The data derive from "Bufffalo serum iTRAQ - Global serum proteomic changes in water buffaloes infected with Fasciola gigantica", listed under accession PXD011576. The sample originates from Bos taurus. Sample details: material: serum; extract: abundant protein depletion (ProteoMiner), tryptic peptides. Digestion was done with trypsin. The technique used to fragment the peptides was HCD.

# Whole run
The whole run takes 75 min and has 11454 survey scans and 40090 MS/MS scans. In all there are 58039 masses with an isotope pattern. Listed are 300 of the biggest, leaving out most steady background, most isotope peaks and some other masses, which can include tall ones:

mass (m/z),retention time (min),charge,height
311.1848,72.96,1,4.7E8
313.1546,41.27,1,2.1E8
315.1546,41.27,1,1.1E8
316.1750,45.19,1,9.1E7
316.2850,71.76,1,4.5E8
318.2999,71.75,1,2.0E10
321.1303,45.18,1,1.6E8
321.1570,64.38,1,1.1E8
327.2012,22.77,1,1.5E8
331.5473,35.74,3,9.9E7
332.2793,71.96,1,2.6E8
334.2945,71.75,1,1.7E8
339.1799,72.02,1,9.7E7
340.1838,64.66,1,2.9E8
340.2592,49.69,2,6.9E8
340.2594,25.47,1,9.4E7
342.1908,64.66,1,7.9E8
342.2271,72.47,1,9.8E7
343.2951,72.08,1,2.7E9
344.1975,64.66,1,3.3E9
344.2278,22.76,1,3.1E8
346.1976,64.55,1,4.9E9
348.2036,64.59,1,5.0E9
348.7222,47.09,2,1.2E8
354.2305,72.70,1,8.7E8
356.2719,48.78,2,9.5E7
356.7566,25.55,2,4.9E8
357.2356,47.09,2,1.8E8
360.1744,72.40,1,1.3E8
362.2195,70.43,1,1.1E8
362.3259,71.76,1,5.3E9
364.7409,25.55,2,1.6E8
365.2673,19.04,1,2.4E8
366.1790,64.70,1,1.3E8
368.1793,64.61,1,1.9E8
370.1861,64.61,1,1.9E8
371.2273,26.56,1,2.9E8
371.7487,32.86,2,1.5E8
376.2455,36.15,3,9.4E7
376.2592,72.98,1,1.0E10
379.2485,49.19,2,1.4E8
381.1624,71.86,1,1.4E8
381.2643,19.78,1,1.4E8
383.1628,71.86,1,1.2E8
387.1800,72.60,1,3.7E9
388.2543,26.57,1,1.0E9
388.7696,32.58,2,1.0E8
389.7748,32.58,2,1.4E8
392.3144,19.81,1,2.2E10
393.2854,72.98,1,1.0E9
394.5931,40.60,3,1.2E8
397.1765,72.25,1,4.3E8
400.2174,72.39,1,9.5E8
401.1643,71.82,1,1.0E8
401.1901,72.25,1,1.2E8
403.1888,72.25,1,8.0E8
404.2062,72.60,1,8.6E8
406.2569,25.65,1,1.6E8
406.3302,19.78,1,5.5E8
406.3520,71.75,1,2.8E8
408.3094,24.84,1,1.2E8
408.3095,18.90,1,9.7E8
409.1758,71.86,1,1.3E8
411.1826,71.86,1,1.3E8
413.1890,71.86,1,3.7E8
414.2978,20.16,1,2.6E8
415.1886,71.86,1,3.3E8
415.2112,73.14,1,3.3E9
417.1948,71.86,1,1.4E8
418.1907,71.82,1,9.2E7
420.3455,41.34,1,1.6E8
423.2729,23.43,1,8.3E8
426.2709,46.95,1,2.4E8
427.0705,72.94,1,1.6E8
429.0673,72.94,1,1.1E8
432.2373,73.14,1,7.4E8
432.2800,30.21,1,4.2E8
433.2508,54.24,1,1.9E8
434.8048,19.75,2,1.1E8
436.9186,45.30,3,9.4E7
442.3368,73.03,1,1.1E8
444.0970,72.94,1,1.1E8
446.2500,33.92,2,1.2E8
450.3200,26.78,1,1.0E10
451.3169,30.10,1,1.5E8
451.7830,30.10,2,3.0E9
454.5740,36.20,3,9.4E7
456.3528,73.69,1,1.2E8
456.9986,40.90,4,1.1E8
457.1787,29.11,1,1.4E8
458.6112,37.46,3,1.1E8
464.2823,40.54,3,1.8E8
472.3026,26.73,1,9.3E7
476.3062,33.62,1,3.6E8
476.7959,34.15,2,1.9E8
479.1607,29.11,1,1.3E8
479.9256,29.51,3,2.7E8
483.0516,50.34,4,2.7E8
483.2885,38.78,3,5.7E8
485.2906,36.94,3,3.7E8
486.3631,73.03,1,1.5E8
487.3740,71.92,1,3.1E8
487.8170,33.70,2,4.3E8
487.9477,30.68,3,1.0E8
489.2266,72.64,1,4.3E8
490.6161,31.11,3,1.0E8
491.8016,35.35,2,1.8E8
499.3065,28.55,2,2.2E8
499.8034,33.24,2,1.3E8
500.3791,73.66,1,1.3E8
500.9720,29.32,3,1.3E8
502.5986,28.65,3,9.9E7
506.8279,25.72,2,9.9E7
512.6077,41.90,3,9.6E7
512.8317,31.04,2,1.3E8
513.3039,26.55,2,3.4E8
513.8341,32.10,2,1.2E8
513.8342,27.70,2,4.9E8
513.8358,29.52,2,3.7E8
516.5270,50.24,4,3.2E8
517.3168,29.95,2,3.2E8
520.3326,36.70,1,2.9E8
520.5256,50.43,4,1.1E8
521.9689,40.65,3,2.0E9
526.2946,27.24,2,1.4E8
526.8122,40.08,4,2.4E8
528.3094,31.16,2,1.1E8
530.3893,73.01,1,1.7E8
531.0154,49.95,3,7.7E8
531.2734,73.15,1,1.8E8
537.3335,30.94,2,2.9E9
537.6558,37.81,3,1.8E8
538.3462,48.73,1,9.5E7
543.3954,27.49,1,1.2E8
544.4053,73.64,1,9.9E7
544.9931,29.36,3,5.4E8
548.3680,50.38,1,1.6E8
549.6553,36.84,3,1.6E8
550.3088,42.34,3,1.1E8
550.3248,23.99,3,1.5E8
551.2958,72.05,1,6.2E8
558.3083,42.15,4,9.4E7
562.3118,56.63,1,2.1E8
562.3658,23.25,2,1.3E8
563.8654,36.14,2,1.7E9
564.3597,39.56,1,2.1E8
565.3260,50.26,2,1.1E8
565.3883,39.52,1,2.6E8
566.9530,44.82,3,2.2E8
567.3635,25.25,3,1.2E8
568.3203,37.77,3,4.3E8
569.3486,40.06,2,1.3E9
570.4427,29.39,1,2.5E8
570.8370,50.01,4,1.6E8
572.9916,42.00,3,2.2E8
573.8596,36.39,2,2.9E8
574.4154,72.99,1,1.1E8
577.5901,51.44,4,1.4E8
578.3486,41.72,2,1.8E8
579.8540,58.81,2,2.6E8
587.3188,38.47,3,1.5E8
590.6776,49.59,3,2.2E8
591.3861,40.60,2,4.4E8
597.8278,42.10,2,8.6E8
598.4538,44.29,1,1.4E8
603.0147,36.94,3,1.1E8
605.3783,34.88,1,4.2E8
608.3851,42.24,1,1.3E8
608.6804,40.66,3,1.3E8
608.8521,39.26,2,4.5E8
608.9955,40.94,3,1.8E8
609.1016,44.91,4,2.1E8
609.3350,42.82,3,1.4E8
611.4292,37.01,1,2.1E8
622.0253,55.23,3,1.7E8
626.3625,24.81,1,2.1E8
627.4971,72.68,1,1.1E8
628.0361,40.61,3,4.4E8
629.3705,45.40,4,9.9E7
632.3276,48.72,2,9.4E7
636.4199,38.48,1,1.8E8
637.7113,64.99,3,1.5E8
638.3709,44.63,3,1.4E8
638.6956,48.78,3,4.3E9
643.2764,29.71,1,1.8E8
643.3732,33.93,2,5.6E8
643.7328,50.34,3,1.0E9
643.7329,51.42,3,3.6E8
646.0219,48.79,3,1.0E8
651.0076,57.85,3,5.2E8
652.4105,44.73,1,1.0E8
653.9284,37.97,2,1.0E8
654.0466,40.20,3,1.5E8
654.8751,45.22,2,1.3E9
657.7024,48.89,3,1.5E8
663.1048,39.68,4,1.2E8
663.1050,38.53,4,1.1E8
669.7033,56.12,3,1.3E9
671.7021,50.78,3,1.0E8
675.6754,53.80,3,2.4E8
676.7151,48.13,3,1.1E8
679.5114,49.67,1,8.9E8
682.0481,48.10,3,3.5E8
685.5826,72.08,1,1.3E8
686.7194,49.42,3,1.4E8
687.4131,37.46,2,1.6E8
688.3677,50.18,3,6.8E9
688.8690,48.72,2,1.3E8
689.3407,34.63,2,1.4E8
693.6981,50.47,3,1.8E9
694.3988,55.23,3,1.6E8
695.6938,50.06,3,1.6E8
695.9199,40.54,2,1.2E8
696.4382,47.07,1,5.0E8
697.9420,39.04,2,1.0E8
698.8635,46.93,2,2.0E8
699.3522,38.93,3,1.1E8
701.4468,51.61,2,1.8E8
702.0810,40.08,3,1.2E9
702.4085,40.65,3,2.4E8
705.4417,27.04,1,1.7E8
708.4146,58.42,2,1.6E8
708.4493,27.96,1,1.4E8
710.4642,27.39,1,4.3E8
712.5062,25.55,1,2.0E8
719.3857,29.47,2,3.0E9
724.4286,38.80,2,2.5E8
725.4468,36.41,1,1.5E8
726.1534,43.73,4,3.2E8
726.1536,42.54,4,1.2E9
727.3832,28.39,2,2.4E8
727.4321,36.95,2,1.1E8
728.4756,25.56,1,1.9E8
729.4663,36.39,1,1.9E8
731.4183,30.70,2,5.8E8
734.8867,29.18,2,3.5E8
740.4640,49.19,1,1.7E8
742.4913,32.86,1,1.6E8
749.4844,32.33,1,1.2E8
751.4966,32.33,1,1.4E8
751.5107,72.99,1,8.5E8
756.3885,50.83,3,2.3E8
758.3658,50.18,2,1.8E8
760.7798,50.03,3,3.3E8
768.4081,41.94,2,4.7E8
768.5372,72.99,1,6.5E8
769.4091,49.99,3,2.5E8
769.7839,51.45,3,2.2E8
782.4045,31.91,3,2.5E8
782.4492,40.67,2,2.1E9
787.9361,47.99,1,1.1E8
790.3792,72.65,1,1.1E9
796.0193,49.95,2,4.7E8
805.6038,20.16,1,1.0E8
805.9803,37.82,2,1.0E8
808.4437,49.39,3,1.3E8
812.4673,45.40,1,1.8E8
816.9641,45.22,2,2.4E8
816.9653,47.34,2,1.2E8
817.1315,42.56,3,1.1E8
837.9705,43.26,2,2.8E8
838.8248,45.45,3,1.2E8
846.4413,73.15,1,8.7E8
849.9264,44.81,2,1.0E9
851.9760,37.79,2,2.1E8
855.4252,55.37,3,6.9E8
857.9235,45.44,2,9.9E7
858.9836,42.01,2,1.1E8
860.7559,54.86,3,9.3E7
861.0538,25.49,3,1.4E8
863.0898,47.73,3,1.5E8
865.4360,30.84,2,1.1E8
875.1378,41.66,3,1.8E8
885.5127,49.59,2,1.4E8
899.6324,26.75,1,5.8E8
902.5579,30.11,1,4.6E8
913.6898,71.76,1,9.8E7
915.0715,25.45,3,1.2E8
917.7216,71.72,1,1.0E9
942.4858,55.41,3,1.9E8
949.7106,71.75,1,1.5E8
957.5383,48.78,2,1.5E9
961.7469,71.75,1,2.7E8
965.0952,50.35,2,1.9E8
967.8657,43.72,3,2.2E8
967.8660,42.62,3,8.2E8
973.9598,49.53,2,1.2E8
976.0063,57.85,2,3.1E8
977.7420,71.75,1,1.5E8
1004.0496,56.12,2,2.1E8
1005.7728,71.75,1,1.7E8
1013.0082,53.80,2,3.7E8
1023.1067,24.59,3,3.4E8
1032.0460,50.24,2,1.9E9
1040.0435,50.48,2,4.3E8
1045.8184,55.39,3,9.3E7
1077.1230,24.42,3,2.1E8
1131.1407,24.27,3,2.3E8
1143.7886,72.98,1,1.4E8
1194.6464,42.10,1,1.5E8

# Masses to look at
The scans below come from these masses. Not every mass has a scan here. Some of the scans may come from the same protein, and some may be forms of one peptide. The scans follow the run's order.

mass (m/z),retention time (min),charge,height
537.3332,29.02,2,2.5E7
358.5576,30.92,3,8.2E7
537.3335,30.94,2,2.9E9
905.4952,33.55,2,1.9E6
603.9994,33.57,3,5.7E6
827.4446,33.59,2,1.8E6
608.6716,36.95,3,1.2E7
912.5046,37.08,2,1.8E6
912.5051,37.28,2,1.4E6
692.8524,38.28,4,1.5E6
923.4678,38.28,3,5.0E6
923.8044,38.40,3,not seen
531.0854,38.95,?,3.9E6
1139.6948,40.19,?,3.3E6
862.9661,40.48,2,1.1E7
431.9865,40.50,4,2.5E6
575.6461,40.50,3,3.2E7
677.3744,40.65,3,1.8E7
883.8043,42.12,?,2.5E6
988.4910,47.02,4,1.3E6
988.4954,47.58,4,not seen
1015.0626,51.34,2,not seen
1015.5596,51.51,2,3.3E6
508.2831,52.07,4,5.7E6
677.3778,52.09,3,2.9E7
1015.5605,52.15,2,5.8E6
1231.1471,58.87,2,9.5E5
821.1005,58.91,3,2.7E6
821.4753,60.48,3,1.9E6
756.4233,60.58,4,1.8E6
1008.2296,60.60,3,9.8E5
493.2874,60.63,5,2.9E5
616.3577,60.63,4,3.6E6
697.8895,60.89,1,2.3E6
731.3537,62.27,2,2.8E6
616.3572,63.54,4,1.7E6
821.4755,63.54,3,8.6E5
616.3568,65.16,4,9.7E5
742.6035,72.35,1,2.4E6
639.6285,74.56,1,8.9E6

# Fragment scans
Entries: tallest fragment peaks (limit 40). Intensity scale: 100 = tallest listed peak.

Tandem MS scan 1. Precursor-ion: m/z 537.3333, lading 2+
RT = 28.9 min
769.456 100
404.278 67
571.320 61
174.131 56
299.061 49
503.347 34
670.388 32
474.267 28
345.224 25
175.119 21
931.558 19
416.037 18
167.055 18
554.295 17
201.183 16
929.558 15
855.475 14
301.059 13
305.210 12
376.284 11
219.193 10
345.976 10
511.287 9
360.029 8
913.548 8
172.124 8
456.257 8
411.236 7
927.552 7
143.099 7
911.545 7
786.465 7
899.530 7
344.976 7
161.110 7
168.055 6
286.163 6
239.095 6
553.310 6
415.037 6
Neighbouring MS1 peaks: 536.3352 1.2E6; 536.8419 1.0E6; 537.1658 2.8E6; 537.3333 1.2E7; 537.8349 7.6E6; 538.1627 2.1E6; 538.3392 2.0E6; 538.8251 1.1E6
Suggested sequence: (itraq8)-VVPE(me)GVR (55%) or (itraq8)-VVPEGVR(me) (10%)
The fragments leave the site open.
Assigned peaks, assuming the first: {"404.278": "b1", "571.320": "y5", "503.347": "b2", "670.388": "y6", "474.267": "y4", "175.119": "y1", "554.295": "y5-NH3", "305.210": "whole tag", "376.284": "a1", "456.257": "y4-H2O", "286.163": "y5^2+", "553.310": "y5-H2O"}

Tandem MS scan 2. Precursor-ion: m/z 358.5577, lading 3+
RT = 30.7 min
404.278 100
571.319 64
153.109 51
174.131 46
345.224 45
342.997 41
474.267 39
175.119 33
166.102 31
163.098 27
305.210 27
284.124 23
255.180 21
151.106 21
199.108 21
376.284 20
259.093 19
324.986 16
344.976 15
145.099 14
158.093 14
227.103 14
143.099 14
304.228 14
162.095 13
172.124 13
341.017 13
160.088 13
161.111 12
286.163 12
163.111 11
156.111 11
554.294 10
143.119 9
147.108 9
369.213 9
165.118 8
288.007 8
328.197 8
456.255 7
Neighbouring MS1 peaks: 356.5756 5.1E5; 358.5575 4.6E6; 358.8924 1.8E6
Suggested sequence: (itraq8)-VVPE(me)GVR (30%)
Assigned peaks: {"404.278": "b1", "571.319": "y5", "474.267": "y4", "175.119": "y1", "305.210": "whole tag", "376.284": "a1", "158.093": "y1-NH3", "286.163": "y5^2+", "554.294": "y5-NH3", "456.255": "y4-H2O"}

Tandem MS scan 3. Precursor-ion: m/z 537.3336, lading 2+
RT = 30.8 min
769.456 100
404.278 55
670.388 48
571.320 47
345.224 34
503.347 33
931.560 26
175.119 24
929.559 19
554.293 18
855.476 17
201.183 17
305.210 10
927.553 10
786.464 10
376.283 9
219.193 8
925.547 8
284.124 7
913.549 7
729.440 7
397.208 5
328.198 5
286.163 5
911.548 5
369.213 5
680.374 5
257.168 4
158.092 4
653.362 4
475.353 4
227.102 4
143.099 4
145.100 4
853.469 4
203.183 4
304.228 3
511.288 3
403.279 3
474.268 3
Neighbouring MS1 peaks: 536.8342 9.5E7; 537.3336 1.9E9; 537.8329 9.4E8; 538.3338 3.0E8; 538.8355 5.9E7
Suggested sequence: no reliable match

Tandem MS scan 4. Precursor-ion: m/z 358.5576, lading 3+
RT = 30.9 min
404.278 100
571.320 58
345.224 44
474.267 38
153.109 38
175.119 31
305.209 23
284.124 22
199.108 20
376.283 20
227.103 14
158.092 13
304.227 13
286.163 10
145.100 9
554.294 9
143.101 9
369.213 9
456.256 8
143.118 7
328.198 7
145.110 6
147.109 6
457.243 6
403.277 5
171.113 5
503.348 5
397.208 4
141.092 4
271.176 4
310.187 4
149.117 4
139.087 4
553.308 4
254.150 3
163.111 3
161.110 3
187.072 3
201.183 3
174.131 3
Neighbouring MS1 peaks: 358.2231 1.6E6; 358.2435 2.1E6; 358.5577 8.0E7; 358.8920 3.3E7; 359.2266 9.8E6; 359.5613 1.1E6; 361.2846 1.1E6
Suggested sequence: no peptide assigned

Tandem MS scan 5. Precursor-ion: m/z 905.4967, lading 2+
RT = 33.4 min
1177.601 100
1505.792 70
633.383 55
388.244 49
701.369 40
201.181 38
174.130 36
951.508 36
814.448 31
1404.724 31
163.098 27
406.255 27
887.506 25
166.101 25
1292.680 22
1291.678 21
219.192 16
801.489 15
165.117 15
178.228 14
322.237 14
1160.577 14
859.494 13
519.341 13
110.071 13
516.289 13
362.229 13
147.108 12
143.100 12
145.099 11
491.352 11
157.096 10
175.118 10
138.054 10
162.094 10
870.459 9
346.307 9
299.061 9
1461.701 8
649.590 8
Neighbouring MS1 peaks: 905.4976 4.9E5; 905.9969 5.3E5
Suggested sequence: (itraq8)-TLNPEHLGQGGVQR (99%)
Assigned peaks: {"1177.601": "y11", "633.383": "b3", "701.369": "y7", "951.508": "y9", "814.448": "y8", "1404.724": "y13", "406.255": "b1", "1160.577": "y11-NH3", "519.341": "b2", "110.071": "immonium H", "516.289": "y5", "491.352": "a2", "157.096": "internal-GV", "175.118": "y1"}

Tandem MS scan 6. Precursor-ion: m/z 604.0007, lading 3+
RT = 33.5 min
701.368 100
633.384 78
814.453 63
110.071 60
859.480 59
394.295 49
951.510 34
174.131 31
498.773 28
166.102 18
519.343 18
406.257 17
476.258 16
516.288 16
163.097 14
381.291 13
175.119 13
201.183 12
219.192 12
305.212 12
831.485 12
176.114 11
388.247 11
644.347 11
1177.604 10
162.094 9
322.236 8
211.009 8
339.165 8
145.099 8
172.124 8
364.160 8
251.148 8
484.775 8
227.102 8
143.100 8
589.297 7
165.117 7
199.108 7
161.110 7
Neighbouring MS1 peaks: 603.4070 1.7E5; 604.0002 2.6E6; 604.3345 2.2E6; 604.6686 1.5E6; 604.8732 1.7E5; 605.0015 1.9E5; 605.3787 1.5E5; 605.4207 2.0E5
Same neutral mass as scan 5, at another charge and at about the same time. The peaks in common include scan 5's b2, b3, y1, y5, y7, y8, y9 and y11.
Suggested sequence: (itraq8)-TLNPEHLGQGGVQR (99%)
Assigned peaks: {"701.368": "y7", "633.384": "b3", "814.453": "y8", "110.071": "immonium H", "859.480": "b5", "951.510": "y9", "498.773": "b6^2+", "519.343": "b2", "406.257": "b1", "476.258": "y9^2+", "516.288": "y5", "175.119": "y1", "305.212": "whole tag", "831.485": "a5", "644.347": "y6", "1177.604": "y11", "364.160": "internal-PEH", "251.148": "internal-HL", "227.102": "internal-PE", "199.108": "internal-PE-CO"}

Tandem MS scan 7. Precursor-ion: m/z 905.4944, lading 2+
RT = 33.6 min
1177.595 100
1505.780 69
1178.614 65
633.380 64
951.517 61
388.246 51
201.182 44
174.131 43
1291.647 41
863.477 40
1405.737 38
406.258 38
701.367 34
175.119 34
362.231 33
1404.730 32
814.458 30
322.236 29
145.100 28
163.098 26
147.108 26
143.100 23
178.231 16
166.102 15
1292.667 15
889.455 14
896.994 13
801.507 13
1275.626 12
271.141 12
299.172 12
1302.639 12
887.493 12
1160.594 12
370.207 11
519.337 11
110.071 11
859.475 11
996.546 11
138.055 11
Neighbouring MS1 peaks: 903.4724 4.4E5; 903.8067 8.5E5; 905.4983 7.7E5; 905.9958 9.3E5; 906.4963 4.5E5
The same precursor as scan 5 and at about the same time. The peaks in common include that scan's b2, b3, y1, y7, y8, y9, y11 and y13.
Suggested sequence: (itraq8)-TLNPEHLGQGGVQR (99%)
Assigned peaks: {"1177.595": "y11", "633.380": "b3", "951.517": "y9", "1291.647": "y12", "1405.737": "y13 iso1", "406.258": "b1", "701.367": "y7", "175.119": "y1", "1404.730": "y13", "814.458": "y8", "896.994": "precursor-NH3^2+", "299.172": "internal-LGQ", "1160.594": "y11-NH3", "519.337": "b2", "110.071": "immonium H", "859.475": "b5", "996.546": "b6"}

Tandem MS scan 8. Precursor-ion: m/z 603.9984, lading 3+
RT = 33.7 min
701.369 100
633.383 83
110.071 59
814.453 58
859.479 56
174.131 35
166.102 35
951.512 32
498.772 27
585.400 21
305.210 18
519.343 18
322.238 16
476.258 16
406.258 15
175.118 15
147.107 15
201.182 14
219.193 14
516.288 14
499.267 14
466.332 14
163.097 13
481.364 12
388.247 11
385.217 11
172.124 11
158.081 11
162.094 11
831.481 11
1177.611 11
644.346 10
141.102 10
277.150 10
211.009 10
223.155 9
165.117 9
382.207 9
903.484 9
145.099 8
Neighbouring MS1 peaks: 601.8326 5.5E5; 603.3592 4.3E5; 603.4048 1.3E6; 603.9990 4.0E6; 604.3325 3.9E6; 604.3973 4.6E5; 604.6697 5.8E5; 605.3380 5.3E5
The same neutral mass as scan 7, in a different charge state and at about the same time. The peaks in common include scan 7's b2, b3, b5, y1, y7, y8, y9 and y11.
Suggested sequence: (itraq8)-TLNPEHLGQGGVQR (99%)
Assigned peaks: {"701.369": "y7", "633.383": "b3", "110.071": "immonium H", "814.453": "y8", "859.479": "b5", "951.512": "y9", "498.772": "b6^2+", "305.210": "whole tag", "519.343": "b2", "476.258": "y9^2+", "406.258": "b1", "175.118": "y1", "516.288": "y5", "499.267": "y5-NH3", "385.217": "y3-NH3", "831.481": "a5", "1177.611": "y11", "644.346": "y6"}

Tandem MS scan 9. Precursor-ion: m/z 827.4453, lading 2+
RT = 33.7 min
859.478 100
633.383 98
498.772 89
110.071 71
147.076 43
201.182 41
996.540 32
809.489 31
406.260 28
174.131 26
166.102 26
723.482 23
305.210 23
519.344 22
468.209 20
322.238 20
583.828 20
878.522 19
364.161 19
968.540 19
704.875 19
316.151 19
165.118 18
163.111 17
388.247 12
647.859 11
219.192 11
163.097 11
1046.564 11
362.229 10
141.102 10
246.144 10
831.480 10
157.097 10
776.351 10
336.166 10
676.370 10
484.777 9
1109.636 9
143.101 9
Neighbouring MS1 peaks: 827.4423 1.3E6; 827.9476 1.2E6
Relative to scan 8, the neutral mass is about 156.10 Da lighter. The two peak together, so the shorter may have broken off the longer in the ion source. Recurring here: that scan's b1, b2, b3, b5 and b6^2+.
Suggested sequence: (itraq8)-TLNPEHLGQGGVQ (99%)
Assigned peaks: {"859.478": "b5", "633.383": "b3", "498.772": "b6^2+", "110.071": "immonium H", "147.076": "y1", "996.540": "b6", "406.260": "b1", "305.210": "whole tag", "519.344": "b2", "583.828": "b8^2+", "364.161": "internal-PEH", "968.540": "a6", "704.875": "b11^2+", "647.859": "b9^2+", "246.144": "y2", "157.097": "internal-GV", "676.370": "b10^2+", "1109.636": "b7"}

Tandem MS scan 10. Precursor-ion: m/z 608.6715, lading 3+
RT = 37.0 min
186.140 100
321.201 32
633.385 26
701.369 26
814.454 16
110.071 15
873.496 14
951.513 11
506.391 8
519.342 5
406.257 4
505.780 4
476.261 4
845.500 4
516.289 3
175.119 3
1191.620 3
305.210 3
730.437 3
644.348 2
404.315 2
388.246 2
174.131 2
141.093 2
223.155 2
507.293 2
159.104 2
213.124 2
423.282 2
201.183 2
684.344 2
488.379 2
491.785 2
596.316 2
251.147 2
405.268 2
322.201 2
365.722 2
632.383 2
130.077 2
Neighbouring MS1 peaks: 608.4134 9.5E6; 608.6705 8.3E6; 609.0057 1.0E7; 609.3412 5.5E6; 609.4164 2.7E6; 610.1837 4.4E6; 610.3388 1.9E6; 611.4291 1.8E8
Compared with scan 6, this peptide measures about 14.01 Da heavier. Recurring here: that scan's b3, y1, y5, y6, y7, y8, y9 and y9^2+. Moved by the same mass, divided by the ion's charge: that scan's b5 to 873.496, b6^2+ to 505.780, y11 to 1191.620.
Suggested sequence: (itraq8)-TLNPE(me)HLGQGGVQR (90%)
Assigned peaks: {"633.385": "b3", "701.369": "y7", "814.454": "y8", "110.071": "immonium H", "873.496": "b5", "951.513": "y9", "519.342": "b2", "406.257": "b1", "505.780": "b6^2+", "476.261": "y9^2+", "845.500": "a5", "516.289": "y5", "175.119": "y1", "1191.620": "y11", "305.210": "whole tag", "730.437": "b4", "644.348": "y6", "684.344": "y7-NH3", "596.316": "y11^2+"}

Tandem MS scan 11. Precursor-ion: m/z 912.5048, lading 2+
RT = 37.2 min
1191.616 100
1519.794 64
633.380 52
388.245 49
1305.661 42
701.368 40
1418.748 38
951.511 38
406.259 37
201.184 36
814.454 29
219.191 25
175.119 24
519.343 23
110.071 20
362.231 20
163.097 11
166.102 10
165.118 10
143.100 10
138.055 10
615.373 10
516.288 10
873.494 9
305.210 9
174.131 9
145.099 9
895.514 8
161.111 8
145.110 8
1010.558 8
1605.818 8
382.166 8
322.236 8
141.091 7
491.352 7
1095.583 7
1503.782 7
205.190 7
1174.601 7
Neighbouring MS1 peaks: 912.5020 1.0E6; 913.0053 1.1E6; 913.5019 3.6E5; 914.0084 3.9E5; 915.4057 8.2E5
The same neutral mass as scan 10, at another charge and at about the same time. Recurring here: that scan's b3, b5, y1, y5, y7, y8, y9 and y11.
Suggested sequence: (itraq8)-TLNPE(me)HLGQGGVQR (90%)
Assigned peaks: {"1191.616": "y11", "633.380": "b3", "1305.661": "y12", "701.368": "y7", "1418.748": "y13", "951.511": "y9", "406.259": "b1", "814.454": "y8", "175.119": "y1", "519.343": "b2", "110.071": "immonium H", "615.373": "b3-H2O", "516.288": "y5", "873.494": "b5", "305.210": "whole tag", "1010.558": "b6", "491.352": "a2", "1174.601": "y11-NH3"}

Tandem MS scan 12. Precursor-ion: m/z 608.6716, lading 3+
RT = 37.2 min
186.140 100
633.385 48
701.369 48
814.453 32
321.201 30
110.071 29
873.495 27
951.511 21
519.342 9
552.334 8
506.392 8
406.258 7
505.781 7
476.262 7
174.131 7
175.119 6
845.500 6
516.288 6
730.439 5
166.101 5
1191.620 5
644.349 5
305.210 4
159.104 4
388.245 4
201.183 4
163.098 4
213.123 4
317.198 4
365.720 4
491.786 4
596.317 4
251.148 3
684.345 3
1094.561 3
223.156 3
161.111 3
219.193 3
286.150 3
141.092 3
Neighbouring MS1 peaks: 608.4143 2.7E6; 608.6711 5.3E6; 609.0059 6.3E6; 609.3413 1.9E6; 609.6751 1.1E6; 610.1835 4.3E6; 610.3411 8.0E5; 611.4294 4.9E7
Same precursor as scan 10 and at about the same time. Shared peaks include that scan's y5, y6, y7, y8, y9, y9^2+, y11 and y11^2+.
Suggested sequence: (itraq8)-TLNPE(me)HLGQGGVQR (90%)
Assigned peaks: {"633.385": "b3", "701.369": "y7", "814.453": "y8", "110.071": "immonium H", "873.495": "b5", "951.511": "y9", "519.342": "b2", "406.258": "b1", "505.781": "b6^2+", "476.262": "y9^2+", "175.119": "y1", "845.500": "a5", "516.288": "y5", "730.439": "b4", "1191.620": "y11", "644.349": "y6", "305.210": "whole tag", "596.317": "y11^2+", "251.148": "internal-HL", "684.345": "y7-NH3", "1094.561": "y10", "223.156": "internal-HL-CO", "286.150": "y2-NH3"}

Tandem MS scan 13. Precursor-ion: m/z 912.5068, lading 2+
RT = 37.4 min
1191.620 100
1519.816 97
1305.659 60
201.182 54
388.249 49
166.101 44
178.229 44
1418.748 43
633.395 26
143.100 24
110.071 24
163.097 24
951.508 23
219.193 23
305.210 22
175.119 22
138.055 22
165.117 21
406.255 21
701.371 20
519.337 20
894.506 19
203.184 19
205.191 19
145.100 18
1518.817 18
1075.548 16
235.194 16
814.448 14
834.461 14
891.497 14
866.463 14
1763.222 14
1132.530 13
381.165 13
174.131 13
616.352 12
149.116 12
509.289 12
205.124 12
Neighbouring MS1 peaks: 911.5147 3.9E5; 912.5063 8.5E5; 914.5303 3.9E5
The same precursor as scan 11 and at about the same time. Shared peaks include that scan's b3, y1, y7, y8, y9, y11, y12 and y13.
Suggested sequence: (itraq8)-TLNPE(me)HLGQGGVQR (90%)
Assigned peaks: {"1191.620": "y11", "1305.659": "y12", "1418.748": "y13", "633.395": "b3", "110.071": "immonium H", "951.508": "y9", "305.210": "whole tag", "175.119": "y1", "406.255": "b1", "701.371": "y7", "519.337": "b2", "814.448": "y8", "616.352": "b3-NH3"}

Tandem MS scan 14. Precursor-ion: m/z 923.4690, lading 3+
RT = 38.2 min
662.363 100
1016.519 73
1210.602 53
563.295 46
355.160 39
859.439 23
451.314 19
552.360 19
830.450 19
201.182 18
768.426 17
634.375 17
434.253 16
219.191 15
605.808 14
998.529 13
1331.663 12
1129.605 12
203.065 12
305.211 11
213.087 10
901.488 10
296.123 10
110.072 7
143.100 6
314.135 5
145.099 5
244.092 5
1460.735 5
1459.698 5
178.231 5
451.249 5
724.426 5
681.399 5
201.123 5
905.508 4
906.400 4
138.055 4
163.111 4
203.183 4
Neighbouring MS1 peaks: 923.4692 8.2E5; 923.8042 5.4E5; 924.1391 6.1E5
Suggested sequence: (itraq8)-EEVPAADLSDQVPDTESETK(itraq8) (99%)
Assigned peaks: {"662.363": "b3", "1016.519": "b7", "1210.602": "y8", "563.295": "b2", "355.160": "internal-PAAD", "451.314": "y1", "552.360": "y2", "830.450": "b5", "768.426": "y4", "634.375": "a3", "434.253": "b1", "605.808": "y8^2+", "998.529": "y6", "1331.663": "b10", "1129.605": "b8", "203.065": "internal-SD", "305.211": "whole tag", "213.087": "internal-PD", "901.488": "b6", "296.123": "internal-PDT-H2O", "314.135": "internal-PDT", "244.092": "internal-DQ", "1459.698": "b11", "681.399": "y3", "201.123": "internal-LS"}

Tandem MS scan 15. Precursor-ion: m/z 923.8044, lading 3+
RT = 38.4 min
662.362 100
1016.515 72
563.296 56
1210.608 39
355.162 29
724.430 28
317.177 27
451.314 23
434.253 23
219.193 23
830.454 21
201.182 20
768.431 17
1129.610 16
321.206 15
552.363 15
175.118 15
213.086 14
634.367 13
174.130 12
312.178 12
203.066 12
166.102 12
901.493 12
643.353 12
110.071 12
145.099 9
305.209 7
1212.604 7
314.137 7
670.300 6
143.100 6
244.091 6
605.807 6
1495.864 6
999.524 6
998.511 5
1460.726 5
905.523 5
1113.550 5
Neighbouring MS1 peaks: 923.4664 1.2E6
Suggested sequence: (itraq8)-EEVPAADLSDQVPDTESETK(itraq8) selected as M+1 (98%)
Assigned peaks: {"662.362": "b3", "1016.515": "b7", "563.296": "b2", "1210.608": "y8", "355.162": "internal-PAAD", "451.314": "y1", "434.253": "b1", "830.454": "b5", "768.431": "y4", "1129.610": "b8", "552.363": "y2", "213.086": "internal-PD", "634.367": "a3", "203.066": "internal-SD", "901.493": "b6", "305.209": "whole tag", "244.091": "internal-DQ", "605.807": "y8^2+", "998.511": "b7-H2O", "1113.550": "y7"}

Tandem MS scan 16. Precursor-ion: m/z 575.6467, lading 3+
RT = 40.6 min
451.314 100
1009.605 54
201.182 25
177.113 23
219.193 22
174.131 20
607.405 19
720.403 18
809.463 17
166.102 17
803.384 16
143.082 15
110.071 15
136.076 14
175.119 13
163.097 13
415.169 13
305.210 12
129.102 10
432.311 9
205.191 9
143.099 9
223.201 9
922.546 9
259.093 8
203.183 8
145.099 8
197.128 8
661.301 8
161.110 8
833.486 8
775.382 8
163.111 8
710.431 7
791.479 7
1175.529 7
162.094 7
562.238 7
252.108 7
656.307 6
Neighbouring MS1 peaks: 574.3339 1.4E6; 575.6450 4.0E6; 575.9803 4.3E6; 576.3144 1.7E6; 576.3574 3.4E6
Suggested sequence: AAVYNHFISDGVK(itraq8) (99%)
Assigned peaks: {"451.314": "y1", "607.405": "y3", "809.463": "y5", "803.384": "b7", "143.082": "b2", "110.071": "immonium H", "136.076": "immonium Y", "415.169": "internal-YNH", "305.210": "whole tag", "922.546": "y6", "775.382": "a7", "1175.529": "b11", "562.238": "internal-YNHF", "656.307": "b6"}

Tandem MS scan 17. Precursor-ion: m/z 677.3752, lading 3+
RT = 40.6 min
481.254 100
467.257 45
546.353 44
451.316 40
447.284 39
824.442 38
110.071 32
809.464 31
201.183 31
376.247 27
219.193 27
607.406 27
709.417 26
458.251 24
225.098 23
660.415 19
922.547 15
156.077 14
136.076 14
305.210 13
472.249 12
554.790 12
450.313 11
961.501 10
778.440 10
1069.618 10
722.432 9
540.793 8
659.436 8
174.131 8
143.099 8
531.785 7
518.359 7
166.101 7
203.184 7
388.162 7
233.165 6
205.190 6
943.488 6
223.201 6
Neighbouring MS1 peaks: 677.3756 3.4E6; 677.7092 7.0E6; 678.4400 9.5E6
Compared with scan 16, the neutral mass is about 305.19 Da heavier. Shared peaks include that scan's y1, y3, y5 and y6. Shifted by that mass: scan 16's b6 to 961.501.
Suggested sequence: (itraq8)-AAVYN(deam)HFISDGVK(itraq8) (99%)
Assigned peaks: {"481.254": "b6^2+", "546.353": "b3", "451.316": "y1", "447.284": "b2", "824.442": "b5", "110.071": "immonium H", "809.464": "y5", "376.247": "b1", "607.406": "y3", "709.417": "b4", "922.547": "y6", "136.076": "immonium Y", "305.210": "whole tag", "472.249": "b6-H2O^2+", "554.790": "b7^2+", "961.501": "b6", "1069.618": "y7", "722.432": "y4", "518.359": "a3", "943.488": "b6-H2O"}

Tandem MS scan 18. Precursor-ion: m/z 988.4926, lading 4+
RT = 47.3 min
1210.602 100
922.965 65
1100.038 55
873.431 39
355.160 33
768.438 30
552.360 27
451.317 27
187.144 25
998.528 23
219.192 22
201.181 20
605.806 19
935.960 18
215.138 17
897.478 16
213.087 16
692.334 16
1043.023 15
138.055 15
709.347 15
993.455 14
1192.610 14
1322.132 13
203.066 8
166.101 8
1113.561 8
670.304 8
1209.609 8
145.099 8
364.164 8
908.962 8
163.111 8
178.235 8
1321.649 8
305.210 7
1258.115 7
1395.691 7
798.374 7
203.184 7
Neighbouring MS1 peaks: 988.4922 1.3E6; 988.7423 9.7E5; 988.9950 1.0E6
Compared with scan 14, this peptide measures about 1182.56 Da heavier. Shared peaks include that scan's y1, y2, y4, y6, y8 and y8^2+.
Suggested sequence: TLNPEHLGQGGVQREEVPAADLSDQVPDTESETK(itraq8) (90%)
Assigned peaks: {"1210.602": "y8", "922.965": "b17^2+", "1100.038": "b21^2+", "873.431": "b16^2+", "355.160": "internal-PAAD", "768.438": "y4", "552.360": "y2", "451.317": "y1", "187.144": "a2", "998.528": "y6", "605.806": "y8^2+", "215.138": "b2", "897.478": "y5", "213.087": "internal-PD", "692.334": "b6", "203.066": "internal-SD", "1113.561": "y7", "1321.649": "b25^2+", "305.210": "whole tag"}

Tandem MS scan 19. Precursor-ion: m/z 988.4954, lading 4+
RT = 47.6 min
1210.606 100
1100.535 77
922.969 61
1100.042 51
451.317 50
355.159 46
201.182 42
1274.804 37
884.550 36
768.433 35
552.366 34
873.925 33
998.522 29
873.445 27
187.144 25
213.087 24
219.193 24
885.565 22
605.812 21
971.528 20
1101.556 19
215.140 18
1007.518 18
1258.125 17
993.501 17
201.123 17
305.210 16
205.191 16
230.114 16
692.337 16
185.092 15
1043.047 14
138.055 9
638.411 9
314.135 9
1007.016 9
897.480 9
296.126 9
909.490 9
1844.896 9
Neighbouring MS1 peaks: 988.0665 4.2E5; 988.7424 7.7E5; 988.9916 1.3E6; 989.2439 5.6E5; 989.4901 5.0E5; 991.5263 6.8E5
Same precursor as scan 18 and at about the same time. Shared peaks include that scan's b21^2+, y1, y2, y4, y5, y6, y8 and y8^2+.
Suggested sequence: TLNPEHLGQGGVQREEVPAADLSDQVPDTESETK(itraq8) (90%)
Assigned peaks: {"1210.606": "y8", "1100.535": "b21^2+ iso1", "922.969": "b17^2+", "1100.042": "b21^2+", "451.317": "y1", "355.159": "internal-PAAD", "768.433": "y4", "552.366": "y2", "998.522": "y6", "873.445": "b16^2+", "187.144": "a2", "213.087": "internal-PD", "605.812": "y8^2+", "215.140": "b2", "1007.518": "b19^2+ iso1", "201.123": "internal-LS", "305.210": "whole tag", "692.337": "b6", "185.092": "internal-PD-CO", "314.135": "internal-PDT", "1007.016": "b19^2+", "897.480": "y5", "296.126": "internal-PDT-H2O", "1844.896": "b17"}

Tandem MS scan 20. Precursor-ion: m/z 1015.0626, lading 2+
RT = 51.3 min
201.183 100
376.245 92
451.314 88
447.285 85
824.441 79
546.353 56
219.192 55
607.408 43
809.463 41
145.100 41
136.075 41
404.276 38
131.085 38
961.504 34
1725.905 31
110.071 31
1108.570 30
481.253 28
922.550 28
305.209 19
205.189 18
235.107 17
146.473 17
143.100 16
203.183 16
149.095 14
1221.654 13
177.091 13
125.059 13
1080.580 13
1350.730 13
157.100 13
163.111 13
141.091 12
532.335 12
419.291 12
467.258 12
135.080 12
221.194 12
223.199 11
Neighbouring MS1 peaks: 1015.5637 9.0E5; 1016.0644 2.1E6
Against scan 16, this peptide measures about 304.19 Da heavier. Shared peaks include that scan's y1, y3, y5 and y6. Moved by the same mass: scan 16's b2 to 447.285.
Suggested sequence: (itraq8)-AAVYNHFISDGVK(itraq8) (99%)
Assigned peaks: {"376.245": "b1", "451.314": "y1", "447.285": "b2", "546.353": "b3", "607.408": "y3", "809.463": "y5", "136.075": "immonium Y", "110.071": "immonium H", "922.550": "y6", "305.209": "whole tag", "419.291": "a2"}

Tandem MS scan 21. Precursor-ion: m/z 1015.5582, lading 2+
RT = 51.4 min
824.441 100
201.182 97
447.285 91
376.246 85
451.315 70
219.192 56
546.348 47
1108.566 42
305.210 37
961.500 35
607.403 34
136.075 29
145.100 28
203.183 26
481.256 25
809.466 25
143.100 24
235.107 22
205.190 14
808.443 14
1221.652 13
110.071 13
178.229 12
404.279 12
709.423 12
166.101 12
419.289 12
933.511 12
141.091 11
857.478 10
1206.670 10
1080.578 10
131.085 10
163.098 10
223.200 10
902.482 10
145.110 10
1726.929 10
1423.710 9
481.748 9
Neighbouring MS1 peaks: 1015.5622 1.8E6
Same neutral mass as scan 17, at another charge, but 11 min later. The peaks in common include that scan's b2, b3, b5, b6, b6^2+, y1, y3 and y5.
Suggested sequence: (itraq8)-AAVYN(deam)HFISDGVK(itraq8) (99%)
Assigned peaks: {"824.441": "b5", "447.285": "b2", "376.246": "b1", "451.315": "y1", "546.348": "b3", "1108.566": "b7", "305.210": "whole tag", "961.500": "b6", "607.403": "y3", "136.075": "immonium Y", "481.256": "b6^2+", "809.466": "y5", "1221.652": "b8", "110.071": "immonium H", "419.289": "a2", "933.511": "a6", "1206.670": "y8", "1080.578": "a7", "1423.710": "b10"}

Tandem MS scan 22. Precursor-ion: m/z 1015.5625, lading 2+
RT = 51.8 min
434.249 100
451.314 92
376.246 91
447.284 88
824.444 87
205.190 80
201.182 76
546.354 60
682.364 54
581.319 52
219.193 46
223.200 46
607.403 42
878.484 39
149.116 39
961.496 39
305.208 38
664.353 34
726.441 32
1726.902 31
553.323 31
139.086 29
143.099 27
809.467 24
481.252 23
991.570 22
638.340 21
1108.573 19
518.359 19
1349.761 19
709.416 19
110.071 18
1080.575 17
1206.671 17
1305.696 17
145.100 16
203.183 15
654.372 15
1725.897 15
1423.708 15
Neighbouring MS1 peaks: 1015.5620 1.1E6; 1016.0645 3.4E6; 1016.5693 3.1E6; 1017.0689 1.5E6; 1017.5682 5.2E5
The same neutral mass as scan 17, at another charge, but 11 min later. Shared peaks include that scan's b3, b4, b5, b6, b6^2+, y1, y3 and y5.
Suggested sequence: (itraq8)-AAVYN(deam)HFISDGVK(itraq8) (99%)
Assigned peaks: {"451.314": "y1", "376.246": "b1", "447.284": "b2", "824.444": "b5", "546.354": "b3", "607.403": "y3", "961.496": "b6", "305.208": "whole tag", "809.467": "y5", "481.252": "b6^2+", "1108.573": "b7", "518.359": "a3", "709.416": "b4", "110.071": "immonium H", "1080.575": "a7", "1206.671": "y8", "1423.708": "b10"}

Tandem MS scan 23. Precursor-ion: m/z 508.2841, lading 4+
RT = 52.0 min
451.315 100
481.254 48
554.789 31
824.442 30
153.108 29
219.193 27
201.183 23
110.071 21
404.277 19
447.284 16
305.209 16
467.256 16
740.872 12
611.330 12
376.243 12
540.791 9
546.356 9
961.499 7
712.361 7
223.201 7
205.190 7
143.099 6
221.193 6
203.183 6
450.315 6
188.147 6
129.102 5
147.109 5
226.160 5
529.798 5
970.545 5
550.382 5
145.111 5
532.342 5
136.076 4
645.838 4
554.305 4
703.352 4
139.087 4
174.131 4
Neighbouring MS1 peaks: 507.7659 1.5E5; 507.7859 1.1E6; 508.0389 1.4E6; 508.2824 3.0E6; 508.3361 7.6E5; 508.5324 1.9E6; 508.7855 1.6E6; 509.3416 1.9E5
The same neutral mass as scan 22, in a different charge state and at about the same time. Shared peaks include that scan's b1, b2, b3, b5, b6, b6^2+ and y1.
Suggested sequence: (itraq8)-AAVYN(deam)HFISDGVK(itraq8) (95%)
Assigned peaks: {"451.315": "y1", "481.254": "b6^2+", "554.789": "b7^2+", "824.442": "b5", "110.071": "immonium H", "447.284": "b2", "305.209": "whole tag", "740.872": "b11^2+", "611.330": "b8^2+", "376.243": "b1", "546.356": "b3", "961.499": "b6", "712.361": "b10^2+", "226.160": "y1^2+", "550.382": "y2", "136.076": "immonium Y", "645.838": "b9-H2O^2+", "703.352": "b10-H2O^2+"}

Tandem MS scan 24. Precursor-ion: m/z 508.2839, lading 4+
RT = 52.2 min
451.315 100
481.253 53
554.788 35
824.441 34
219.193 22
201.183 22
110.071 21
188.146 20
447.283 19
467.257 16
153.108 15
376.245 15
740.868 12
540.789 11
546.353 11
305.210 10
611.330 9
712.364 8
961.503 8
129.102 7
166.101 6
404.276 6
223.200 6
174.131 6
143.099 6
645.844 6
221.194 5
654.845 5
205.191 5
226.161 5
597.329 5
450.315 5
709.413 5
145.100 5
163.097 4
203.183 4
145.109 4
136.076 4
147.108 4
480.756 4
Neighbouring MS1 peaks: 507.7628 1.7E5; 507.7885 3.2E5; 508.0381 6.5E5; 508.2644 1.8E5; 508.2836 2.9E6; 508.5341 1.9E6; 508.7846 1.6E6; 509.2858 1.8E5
Same precursor as scan 23 and at about the same time. Shared peaks include that scan's b6, b6^2+, b7^2+, b8^2+, b10^2+, b11^2+, y1 and y1^2+.
Suggested sequence: (itraq8)-AAVYN(deam)HFISDGVK(itraq8) (99%)
Assigned peaks: {"451.315": "y1", "481.253": "b6^2+", "554.788": "b7^2+", "824.441": "b5", "110.071": "immonium H", "447.283": "b2", "376.245": "b1", "740.868": "b11^2+", "546.353": "b3", "305.210": "whole tag", "611.330": "b8^2+", "712.364": "b10^2+", "961.503": "b6", "645.844": "b9-H2O^2+", "654.845": "b9^2+", "226.161": "y1^2+", "709.413": "b4", "136.076": "immonium Y"}

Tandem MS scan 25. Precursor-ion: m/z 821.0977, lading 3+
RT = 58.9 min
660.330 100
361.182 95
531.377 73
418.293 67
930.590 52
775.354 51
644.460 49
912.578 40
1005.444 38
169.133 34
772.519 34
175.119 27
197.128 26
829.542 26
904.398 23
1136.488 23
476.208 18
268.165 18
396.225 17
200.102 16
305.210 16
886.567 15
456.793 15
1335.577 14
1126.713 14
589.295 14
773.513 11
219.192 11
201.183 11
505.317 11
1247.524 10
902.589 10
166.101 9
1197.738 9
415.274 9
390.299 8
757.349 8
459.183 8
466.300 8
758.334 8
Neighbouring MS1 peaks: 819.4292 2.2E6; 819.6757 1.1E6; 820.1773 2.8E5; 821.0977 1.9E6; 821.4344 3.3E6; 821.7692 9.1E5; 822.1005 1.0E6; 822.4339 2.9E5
Suggested sequence: (itraq8)-ILLQGTPVAQMTEDAIDGER (99%)
Assigned peaks: {"660.330": "y6", "361.182": "y3", "531.377": "b2", "418.293": "b1", "930.590": "b6", "775.354": "y7", "644.460": "b3", "912.578": "b6-H2O", "1005.444": "y9", "169.133": "internal-PV-CO", "772.519": "b4", "175.119": "y1", "197.128": "internal-PV", "829.542": "b5", "904.398": "y8", "1136.488": "y10", "476.208": "y4", "268.165": "internal-PVA", "396.225": "internal-PVAQ", "200.102": "internal-AQ", "305.210": "whole tag", "1335.577": "y12", "1126.713": "b8", "589.295": "y5", "1247.524": "y11-NH3", "902.589": "a6", "1197.738": "b9", "390.299": "a1", "757.349": "y7-H2O", "459.183": "y4-NH3", "758.334": "y7-NH3"}

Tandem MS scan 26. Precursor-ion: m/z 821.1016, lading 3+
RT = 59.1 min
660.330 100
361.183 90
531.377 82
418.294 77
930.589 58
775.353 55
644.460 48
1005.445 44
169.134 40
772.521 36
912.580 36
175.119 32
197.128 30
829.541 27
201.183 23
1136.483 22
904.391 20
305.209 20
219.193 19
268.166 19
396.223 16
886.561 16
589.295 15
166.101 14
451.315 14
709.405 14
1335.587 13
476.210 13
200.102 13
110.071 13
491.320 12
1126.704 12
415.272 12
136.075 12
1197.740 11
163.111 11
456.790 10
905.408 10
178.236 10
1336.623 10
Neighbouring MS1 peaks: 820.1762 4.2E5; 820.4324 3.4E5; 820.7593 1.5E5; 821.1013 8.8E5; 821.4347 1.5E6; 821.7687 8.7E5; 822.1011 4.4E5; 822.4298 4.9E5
The same precursor as scan 25 and at about the same time. Shared peaks include that scan's y4, y5, y6, y7, y8, y9, y10 and y12.
Suggested sequence: (itraq8)-ILLQGTPVAQMTEDAIDGER (99%)
Assigned peaks: {"660.330": "y6", "361.183": "y3", "531.377": "b2", "418.294": "b1", "930.589": "b6", "775.353": "y7", "644.460": "b3", "1005.445": "y9", "169.134": "internal-PV-CO", "772.521": "b4", "912.580": "b6-H2O", "175.119": "y1", "197.128": "internal-PV", "829.541": "b5", "1136.483": "y10", "904.391": "y8", "305.209": "whole tag", "268.166": "internal-PVA", "396.223": "internal-PVAQ", "589.295": "y5", "1335.587": "y12", "476.210": "y4", "200.102": "internal-AQ", "1126.704": "b8", "1197.740": "b9"}

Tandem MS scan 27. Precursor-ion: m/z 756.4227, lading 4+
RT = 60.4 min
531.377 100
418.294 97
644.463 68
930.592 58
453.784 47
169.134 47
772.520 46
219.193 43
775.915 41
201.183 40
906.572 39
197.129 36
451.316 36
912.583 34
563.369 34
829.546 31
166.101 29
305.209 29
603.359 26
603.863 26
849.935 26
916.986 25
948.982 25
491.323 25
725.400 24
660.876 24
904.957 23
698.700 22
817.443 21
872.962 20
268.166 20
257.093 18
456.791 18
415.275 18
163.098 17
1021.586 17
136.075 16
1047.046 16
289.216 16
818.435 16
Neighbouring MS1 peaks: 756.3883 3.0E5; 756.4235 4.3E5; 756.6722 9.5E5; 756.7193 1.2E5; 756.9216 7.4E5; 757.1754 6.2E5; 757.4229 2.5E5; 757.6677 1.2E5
Relative to scan 26, this peptide measures about 561.38 Da heavier. The peaks in common include scan 26's b1, b2, b3, b4, b5 and b6.
Suggested sequence: (itraq8)-ILLQGTPVAQM(ox)TEDAIDGERLK(itraq8) (99%)
Assigned peaks: {"531.377": "b2", "418.294": "b1", "644.463": "b3", "930.592": "b6", "453.784": "y5^2+", "169.134": "internal-PV-CO", "772.520": "b4", "775.915": "y11^2+", "906.572": "y5", "197.129": "internal-PV", "451.316": "y1", "912.583": "b6-H2O", "829.546": "b5", "305.209": "whole tag", "603.359": "y8^2+", "603.863": "y8^2+ iso1", "916.986": "y14-CH4SO^2+", "948.982": "y14^2+", "725.400": "y10^2+", "660.876": "y9^2+", "904.957": "y13-NH3^2+", "268.166": "internal-PVA", "1021.586": "y6", "1047.046": "y16^2+"}

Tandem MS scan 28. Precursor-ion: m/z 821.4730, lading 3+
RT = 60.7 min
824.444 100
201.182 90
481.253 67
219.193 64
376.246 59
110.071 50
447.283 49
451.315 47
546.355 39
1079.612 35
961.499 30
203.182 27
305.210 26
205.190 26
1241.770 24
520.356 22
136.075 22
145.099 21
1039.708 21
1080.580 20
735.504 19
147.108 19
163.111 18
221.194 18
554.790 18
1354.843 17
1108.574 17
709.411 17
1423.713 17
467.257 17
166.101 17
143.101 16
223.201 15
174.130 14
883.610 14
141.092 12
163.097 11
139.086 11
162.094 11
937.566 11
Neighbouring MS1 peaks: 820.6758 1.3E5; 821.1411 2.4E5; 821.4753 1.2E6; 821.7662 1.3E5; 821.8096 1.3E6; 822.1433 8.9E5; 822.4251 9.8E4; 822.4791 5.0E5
Relative to scan 22, this peptide measures about 432.29 Da heavier. Shared peaks include scan 22's b3, b4, b5, b6, b6^2+, b7, b10 and y1. Moved by the same mass: that scan's y3 to 1039.708 (y4 here), y5 to 1241.770 (y6 here).
Suggested sequence: (itraq8)-AAVYN(deam)HFISDGVK(itraq8)K(itraq8) (99%)
Assigned peaks: {"824.444": "b5", "481.253": "b6^2+", "376.246": "b1", "110.071": "immonium H", "447.283": "b2", "451.315": "y1", "546.355": "b3", "961.499": "b6", "305.210": "whole tag", "1241.770": "y6", "520.356": "y4^2+", "136.075": "immonium Y", "1039.708": "y4", "1080.580": "a7", "554.790": "b7^2+", "1354.843": "y7", "1108.574": "b7", "709.411": "b4", "1423.713": "b10", "883.610": "y2"}

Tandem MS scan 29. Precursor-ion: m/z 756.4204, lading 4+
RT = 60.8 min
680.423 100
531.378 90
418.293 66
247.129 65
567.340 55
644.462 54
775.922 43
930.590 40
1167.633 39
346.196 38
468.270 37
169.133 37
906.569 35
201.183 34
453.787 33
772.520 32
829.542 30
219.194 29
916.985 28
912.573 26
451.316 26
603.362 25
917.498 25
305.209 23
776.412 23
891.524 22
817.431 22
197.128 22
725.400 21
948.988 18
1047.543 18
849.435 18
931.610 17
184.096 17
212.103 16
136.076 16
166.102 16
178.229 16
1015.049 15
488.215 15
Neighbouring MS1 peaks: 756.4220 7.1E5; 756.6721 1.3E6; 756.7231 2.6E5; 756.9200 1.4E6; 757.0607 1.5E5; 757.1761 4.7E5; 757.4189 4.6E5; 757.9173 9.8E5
The same precursor as scan 27 and at about the same time. Recurring here: that scan's b6, y1, y5, y5^2+, y8^2+, y10^2+, y11^2+ and y14^2+.
Suggested sequence: (itraq8)-ILLQGTPVAQM(ox)TEDAIDGERLK(itraq8) (99%)
Assigned peaks: {"531.378": "b2", "418.293": "b1", "644.462": "b3", "775.922": "y11^2+", "930.590": "b6", "169.133": "internal-PV-CO", "906.569": "y5", "453.787": "y5^2+", "772.520": "b4", "829.542": "b5", "916.985": "y14-CH4SO^2+", "912.573": "b6-H2O", "451.316": "y1", "603.362": "y8^2+", "817.431": "y12-CH4SO^2+", "197.128": "internal-PV", "725.400": "y10^2+", "948.988": "y14^2+", "849.435": "y12^2+"}

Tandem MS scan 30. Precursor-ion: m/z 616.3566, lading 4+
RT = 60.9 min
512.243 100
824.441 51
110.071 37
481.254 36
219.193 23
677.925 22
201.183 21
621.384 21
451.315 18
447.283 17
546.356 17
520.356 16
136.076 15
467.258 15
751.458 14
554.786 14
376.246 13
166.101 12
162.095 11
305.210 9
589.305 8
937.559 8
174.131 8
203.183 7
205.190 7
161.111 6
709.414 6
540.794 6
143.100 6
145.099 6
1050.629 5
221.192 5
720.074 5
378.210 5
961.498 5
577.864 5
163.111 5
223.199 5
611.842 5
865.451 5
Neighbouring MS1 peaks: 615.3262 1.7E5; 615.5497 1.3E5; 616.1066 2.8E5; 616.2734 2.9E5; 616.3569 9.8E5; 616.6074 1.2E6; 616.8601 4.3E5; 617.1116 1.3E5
The same neutral mass as scan 28, at another charge and at about the same time. Recurring here: that scan's b3, b4, b5, b6, b6^2+, b7^2+, y1 and y4^2+.
Suggested sequence: (itraq8)-AAVYN(deam)HFISDGVK(itraq8)K(itraq8) (99%)
Assigned peaks: {"824.441": "b5", "110.071": "immonium H", "481.254": "b6^2+", "677.925": "y7^2+", "621.384": "y6^2+", "451.315": "y1", "447.283": "b2", "546.356": "b3", "520.356": "y4^2+", "136.076": "immonium Y", "751.458": "y8^2+", "554.786": "b7^2+", "376.246": "b1", "305.210": "whole tag", "709.414": "b4", "961.498": "b6", "577.864": "y5^2+"}

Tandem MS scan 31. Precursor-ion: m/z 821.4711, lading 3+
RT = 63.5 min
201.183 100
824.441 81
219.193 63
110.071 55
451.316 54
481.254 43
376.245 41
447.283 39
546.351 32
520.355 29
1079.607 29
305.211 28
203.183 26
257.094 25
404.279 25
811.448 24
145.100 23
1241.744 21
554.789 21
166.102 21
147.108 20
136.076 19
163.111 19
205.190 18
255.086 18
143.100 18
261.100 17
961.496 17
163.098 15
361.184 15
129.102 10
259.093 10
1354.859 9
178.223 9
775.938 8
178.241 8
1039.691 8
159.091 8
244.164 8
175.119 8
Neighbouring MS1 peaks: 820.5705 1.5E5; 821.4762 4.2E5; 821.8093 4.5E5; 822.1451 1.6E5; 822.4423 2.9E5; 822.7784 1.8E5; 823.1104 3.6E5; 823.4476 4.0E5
Same precursor as scan 28, but 3 min later. Shared peaks include that scan's b6, b6^2+, b7^2+, y1, y4, y4^2+, y6 and y7.
Suggested sequence: (itraq8)-AAVYN(deam)HFISDGVK(itraq8)K(itraq8) (98%)
Assigned peaks: {"824.441": "b5", "110.071": "immonium H", "451.316": "y1", "481.254": "b6^2+", "376.245": "b1", "447.283": "b2", "546.351": "b3", "520.355": "y4^2+", "305.211": "whole tag", "1241.744": "y6", "554.789": "b7^2+", "136.076": "immonium Y", "961.496": "b6", "1354.859": "y7", "1039.691": "y4"}

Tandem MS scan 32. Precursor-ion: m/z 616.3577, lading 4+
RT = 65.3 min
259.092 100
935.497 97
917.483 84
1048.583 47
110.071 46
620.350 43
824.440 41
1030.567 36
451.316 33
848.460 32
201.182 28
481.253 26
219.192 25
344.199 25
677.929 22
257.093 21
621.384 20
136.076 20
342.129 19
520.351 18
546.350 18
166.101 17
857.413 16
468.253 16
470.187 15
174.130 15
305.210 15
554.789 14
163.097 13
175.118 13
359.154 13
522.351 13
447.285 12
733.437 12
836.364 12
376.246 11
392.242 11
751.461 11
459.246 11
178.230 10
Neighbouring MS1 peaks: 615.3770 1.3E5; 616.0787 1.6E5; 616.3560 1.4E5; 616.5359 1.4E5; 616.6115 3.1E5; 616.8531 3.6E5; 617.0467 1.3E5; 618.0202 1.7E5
The same precursor as scan 30, but 4 min later. Recurring here: scan 30's b5, b6^2+, b7^2+, y1, y4^2+, y6^2+, y7^2+ and y8^2+.
Suggested sequence: (itraq8)-AAVYN(deam)HFISDGVK(itraq8)K(itraq8) (98%)
Assigned peaks: {"110.071": "immonium H", "824.440": "b5", "451.316": "y1", "481.253": "b6^2+", "677.929": "y7^2+", "621.384": "y6^2+", "136.076": "immonium Y", "520.351": "y4^2+", "546.350": "b3", "305.210": "whole tag", "554.789": "b7^2+", "359.154": "internal-SDGV", "447.285": "b2", "376.246": "b1", "751.461": "y8^2+"}

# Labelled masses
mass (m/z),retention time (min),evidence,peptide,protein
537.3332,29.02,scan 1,(itraq8)-VVPE(me)GVR (uncertain),"C3, if the peptide is right"
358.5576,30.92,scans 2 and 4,(itraq8)-VVPE(me)GVR (only a guess),"C3, if the peptide is right"
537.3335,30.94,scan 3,unknown,-
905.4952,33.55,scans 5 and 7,(itraq8)-TLNPEHLGQGGVQR,C3
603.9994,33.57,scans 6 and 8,(itraq8)-TLNPEHLGQGGVQR,C3
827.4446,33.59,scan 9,(itraq8)-TLNPEHLGQGGVQ,C3
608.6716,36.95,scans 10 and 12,(itraq8)-TLNPE(me)HLGQGGVQR,C3
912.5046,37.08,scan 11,(itraq8)-TLNPE(me)HLGQGGVQR,C3
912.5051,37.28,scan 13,(itraq8)-TLNPE(me)HLGQGGVQR,C3
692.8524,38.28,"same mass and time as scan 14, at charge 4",(itraq8)-EEVPAADLSDQVPDTESETK(itraq8),C3
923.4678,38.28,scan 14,(itraq8)-EEVPAADLSDQVPDTESETK(itraq8),C3
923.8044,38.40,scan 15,(itraq8)-EEVPAADLSDQVPDTESETK(itraq8) selected as M+1,C3
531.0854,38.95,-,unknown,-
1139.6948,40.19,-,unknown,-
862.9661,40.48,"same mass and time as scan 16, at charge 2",AAVYNHFISDGVK(itraq8),C3
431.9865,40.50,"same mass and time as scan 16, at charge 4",AAVYNHFISDGVK(itraq8),C3
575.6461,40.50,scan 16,AAVYNHFISDGVK(itraq8),C3
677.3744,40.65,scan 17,(itraq8)-AAVYN(deam)HFISDGVK(itraq8),C3
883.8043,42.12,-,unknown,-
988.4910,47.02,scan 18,TLNPEHLGQGGVQREEVPAADLSDQVPDTESETK(itraq8),C3
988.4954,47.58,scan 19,TLNPEHLGQGGVQREEVPAADLSDQVPDTESETK(itraq8),C3
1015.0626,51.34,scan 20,(itraq8)-AAVYNHFISDGVK(itraq8),C3
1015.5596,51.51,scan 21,(itraq8)-AAVYN(deam)HFISDGVK(itraq8),C3
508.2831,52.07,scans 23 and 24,(itraq8)-AAVYN(deam)HFISDGVK(itraq8),C3
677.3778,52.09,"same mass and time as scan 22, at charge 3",(itraq8)-AAVYN(deam)HFISDGVK(itraq8),C3
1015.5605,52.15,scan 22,(itraq8)-AAVYN(deam)HFISDGVK(itraq8),C3
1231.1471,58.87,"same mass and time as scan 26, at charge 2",(itraq8)-ILLQGTPVAQMTEDAIDGER,C3
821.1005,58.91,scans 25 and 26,(itraq8)-ILLQGTPVAQMTEDAIDGER,C3
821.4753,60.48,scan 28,(itraq8)-AAVYN(deam)HFISDGVK(itraq8)K(itraq8),C3
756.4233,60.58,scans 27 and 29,(itraq8)-ILLQGTPVAQM(ox)TEDAIDGERLK(itraq8),C3
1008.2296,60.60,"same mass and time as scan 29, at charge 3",(itraq8)-ILLQGTPVAQM(ox)TEDAIDGERLK(itraq8),C3
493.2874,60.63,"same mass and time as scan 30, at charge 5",(itraq8)-AAVYN(deam)HFISDGVK(itraq8)K(itraq8),C3
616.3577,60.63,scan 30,(itraq8)-AAVYN(deam)HFISDGVK(itraq8)K(itraq8),C3
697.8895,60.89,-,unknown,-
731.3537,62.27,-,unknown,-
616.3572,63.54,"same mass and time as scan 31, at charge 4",(itraq8)-AAVYN(deam)HFISDGVK(itraq8)K(itraq8),C3
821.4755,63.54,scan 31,(itraq8)-AAVYN(deam)HFISDGVK(itraq8)K(itraq8),C3
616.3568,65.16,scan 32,(itraq8)-AAVYN(deam)HFISDGVK(itraq8)K(itraq8),C3
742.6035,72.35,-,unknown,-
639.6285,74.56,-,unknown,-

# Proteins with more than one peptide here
- Scans 5, 6, 7, 8, 9, 10, 11, 12, 13, 14, 15, 16, 17, 18, 19, 20, 21, 22, 23, 24, 25, 26, 27, 28, 29, 30, 31 and 32: 8 peptides of Complement C3 (C3, Q2UVX4, Bos taurus). These scans cover residues 913-926 and 945-1000 of its 1661 residues. Scans 1 and 2 may belong here too.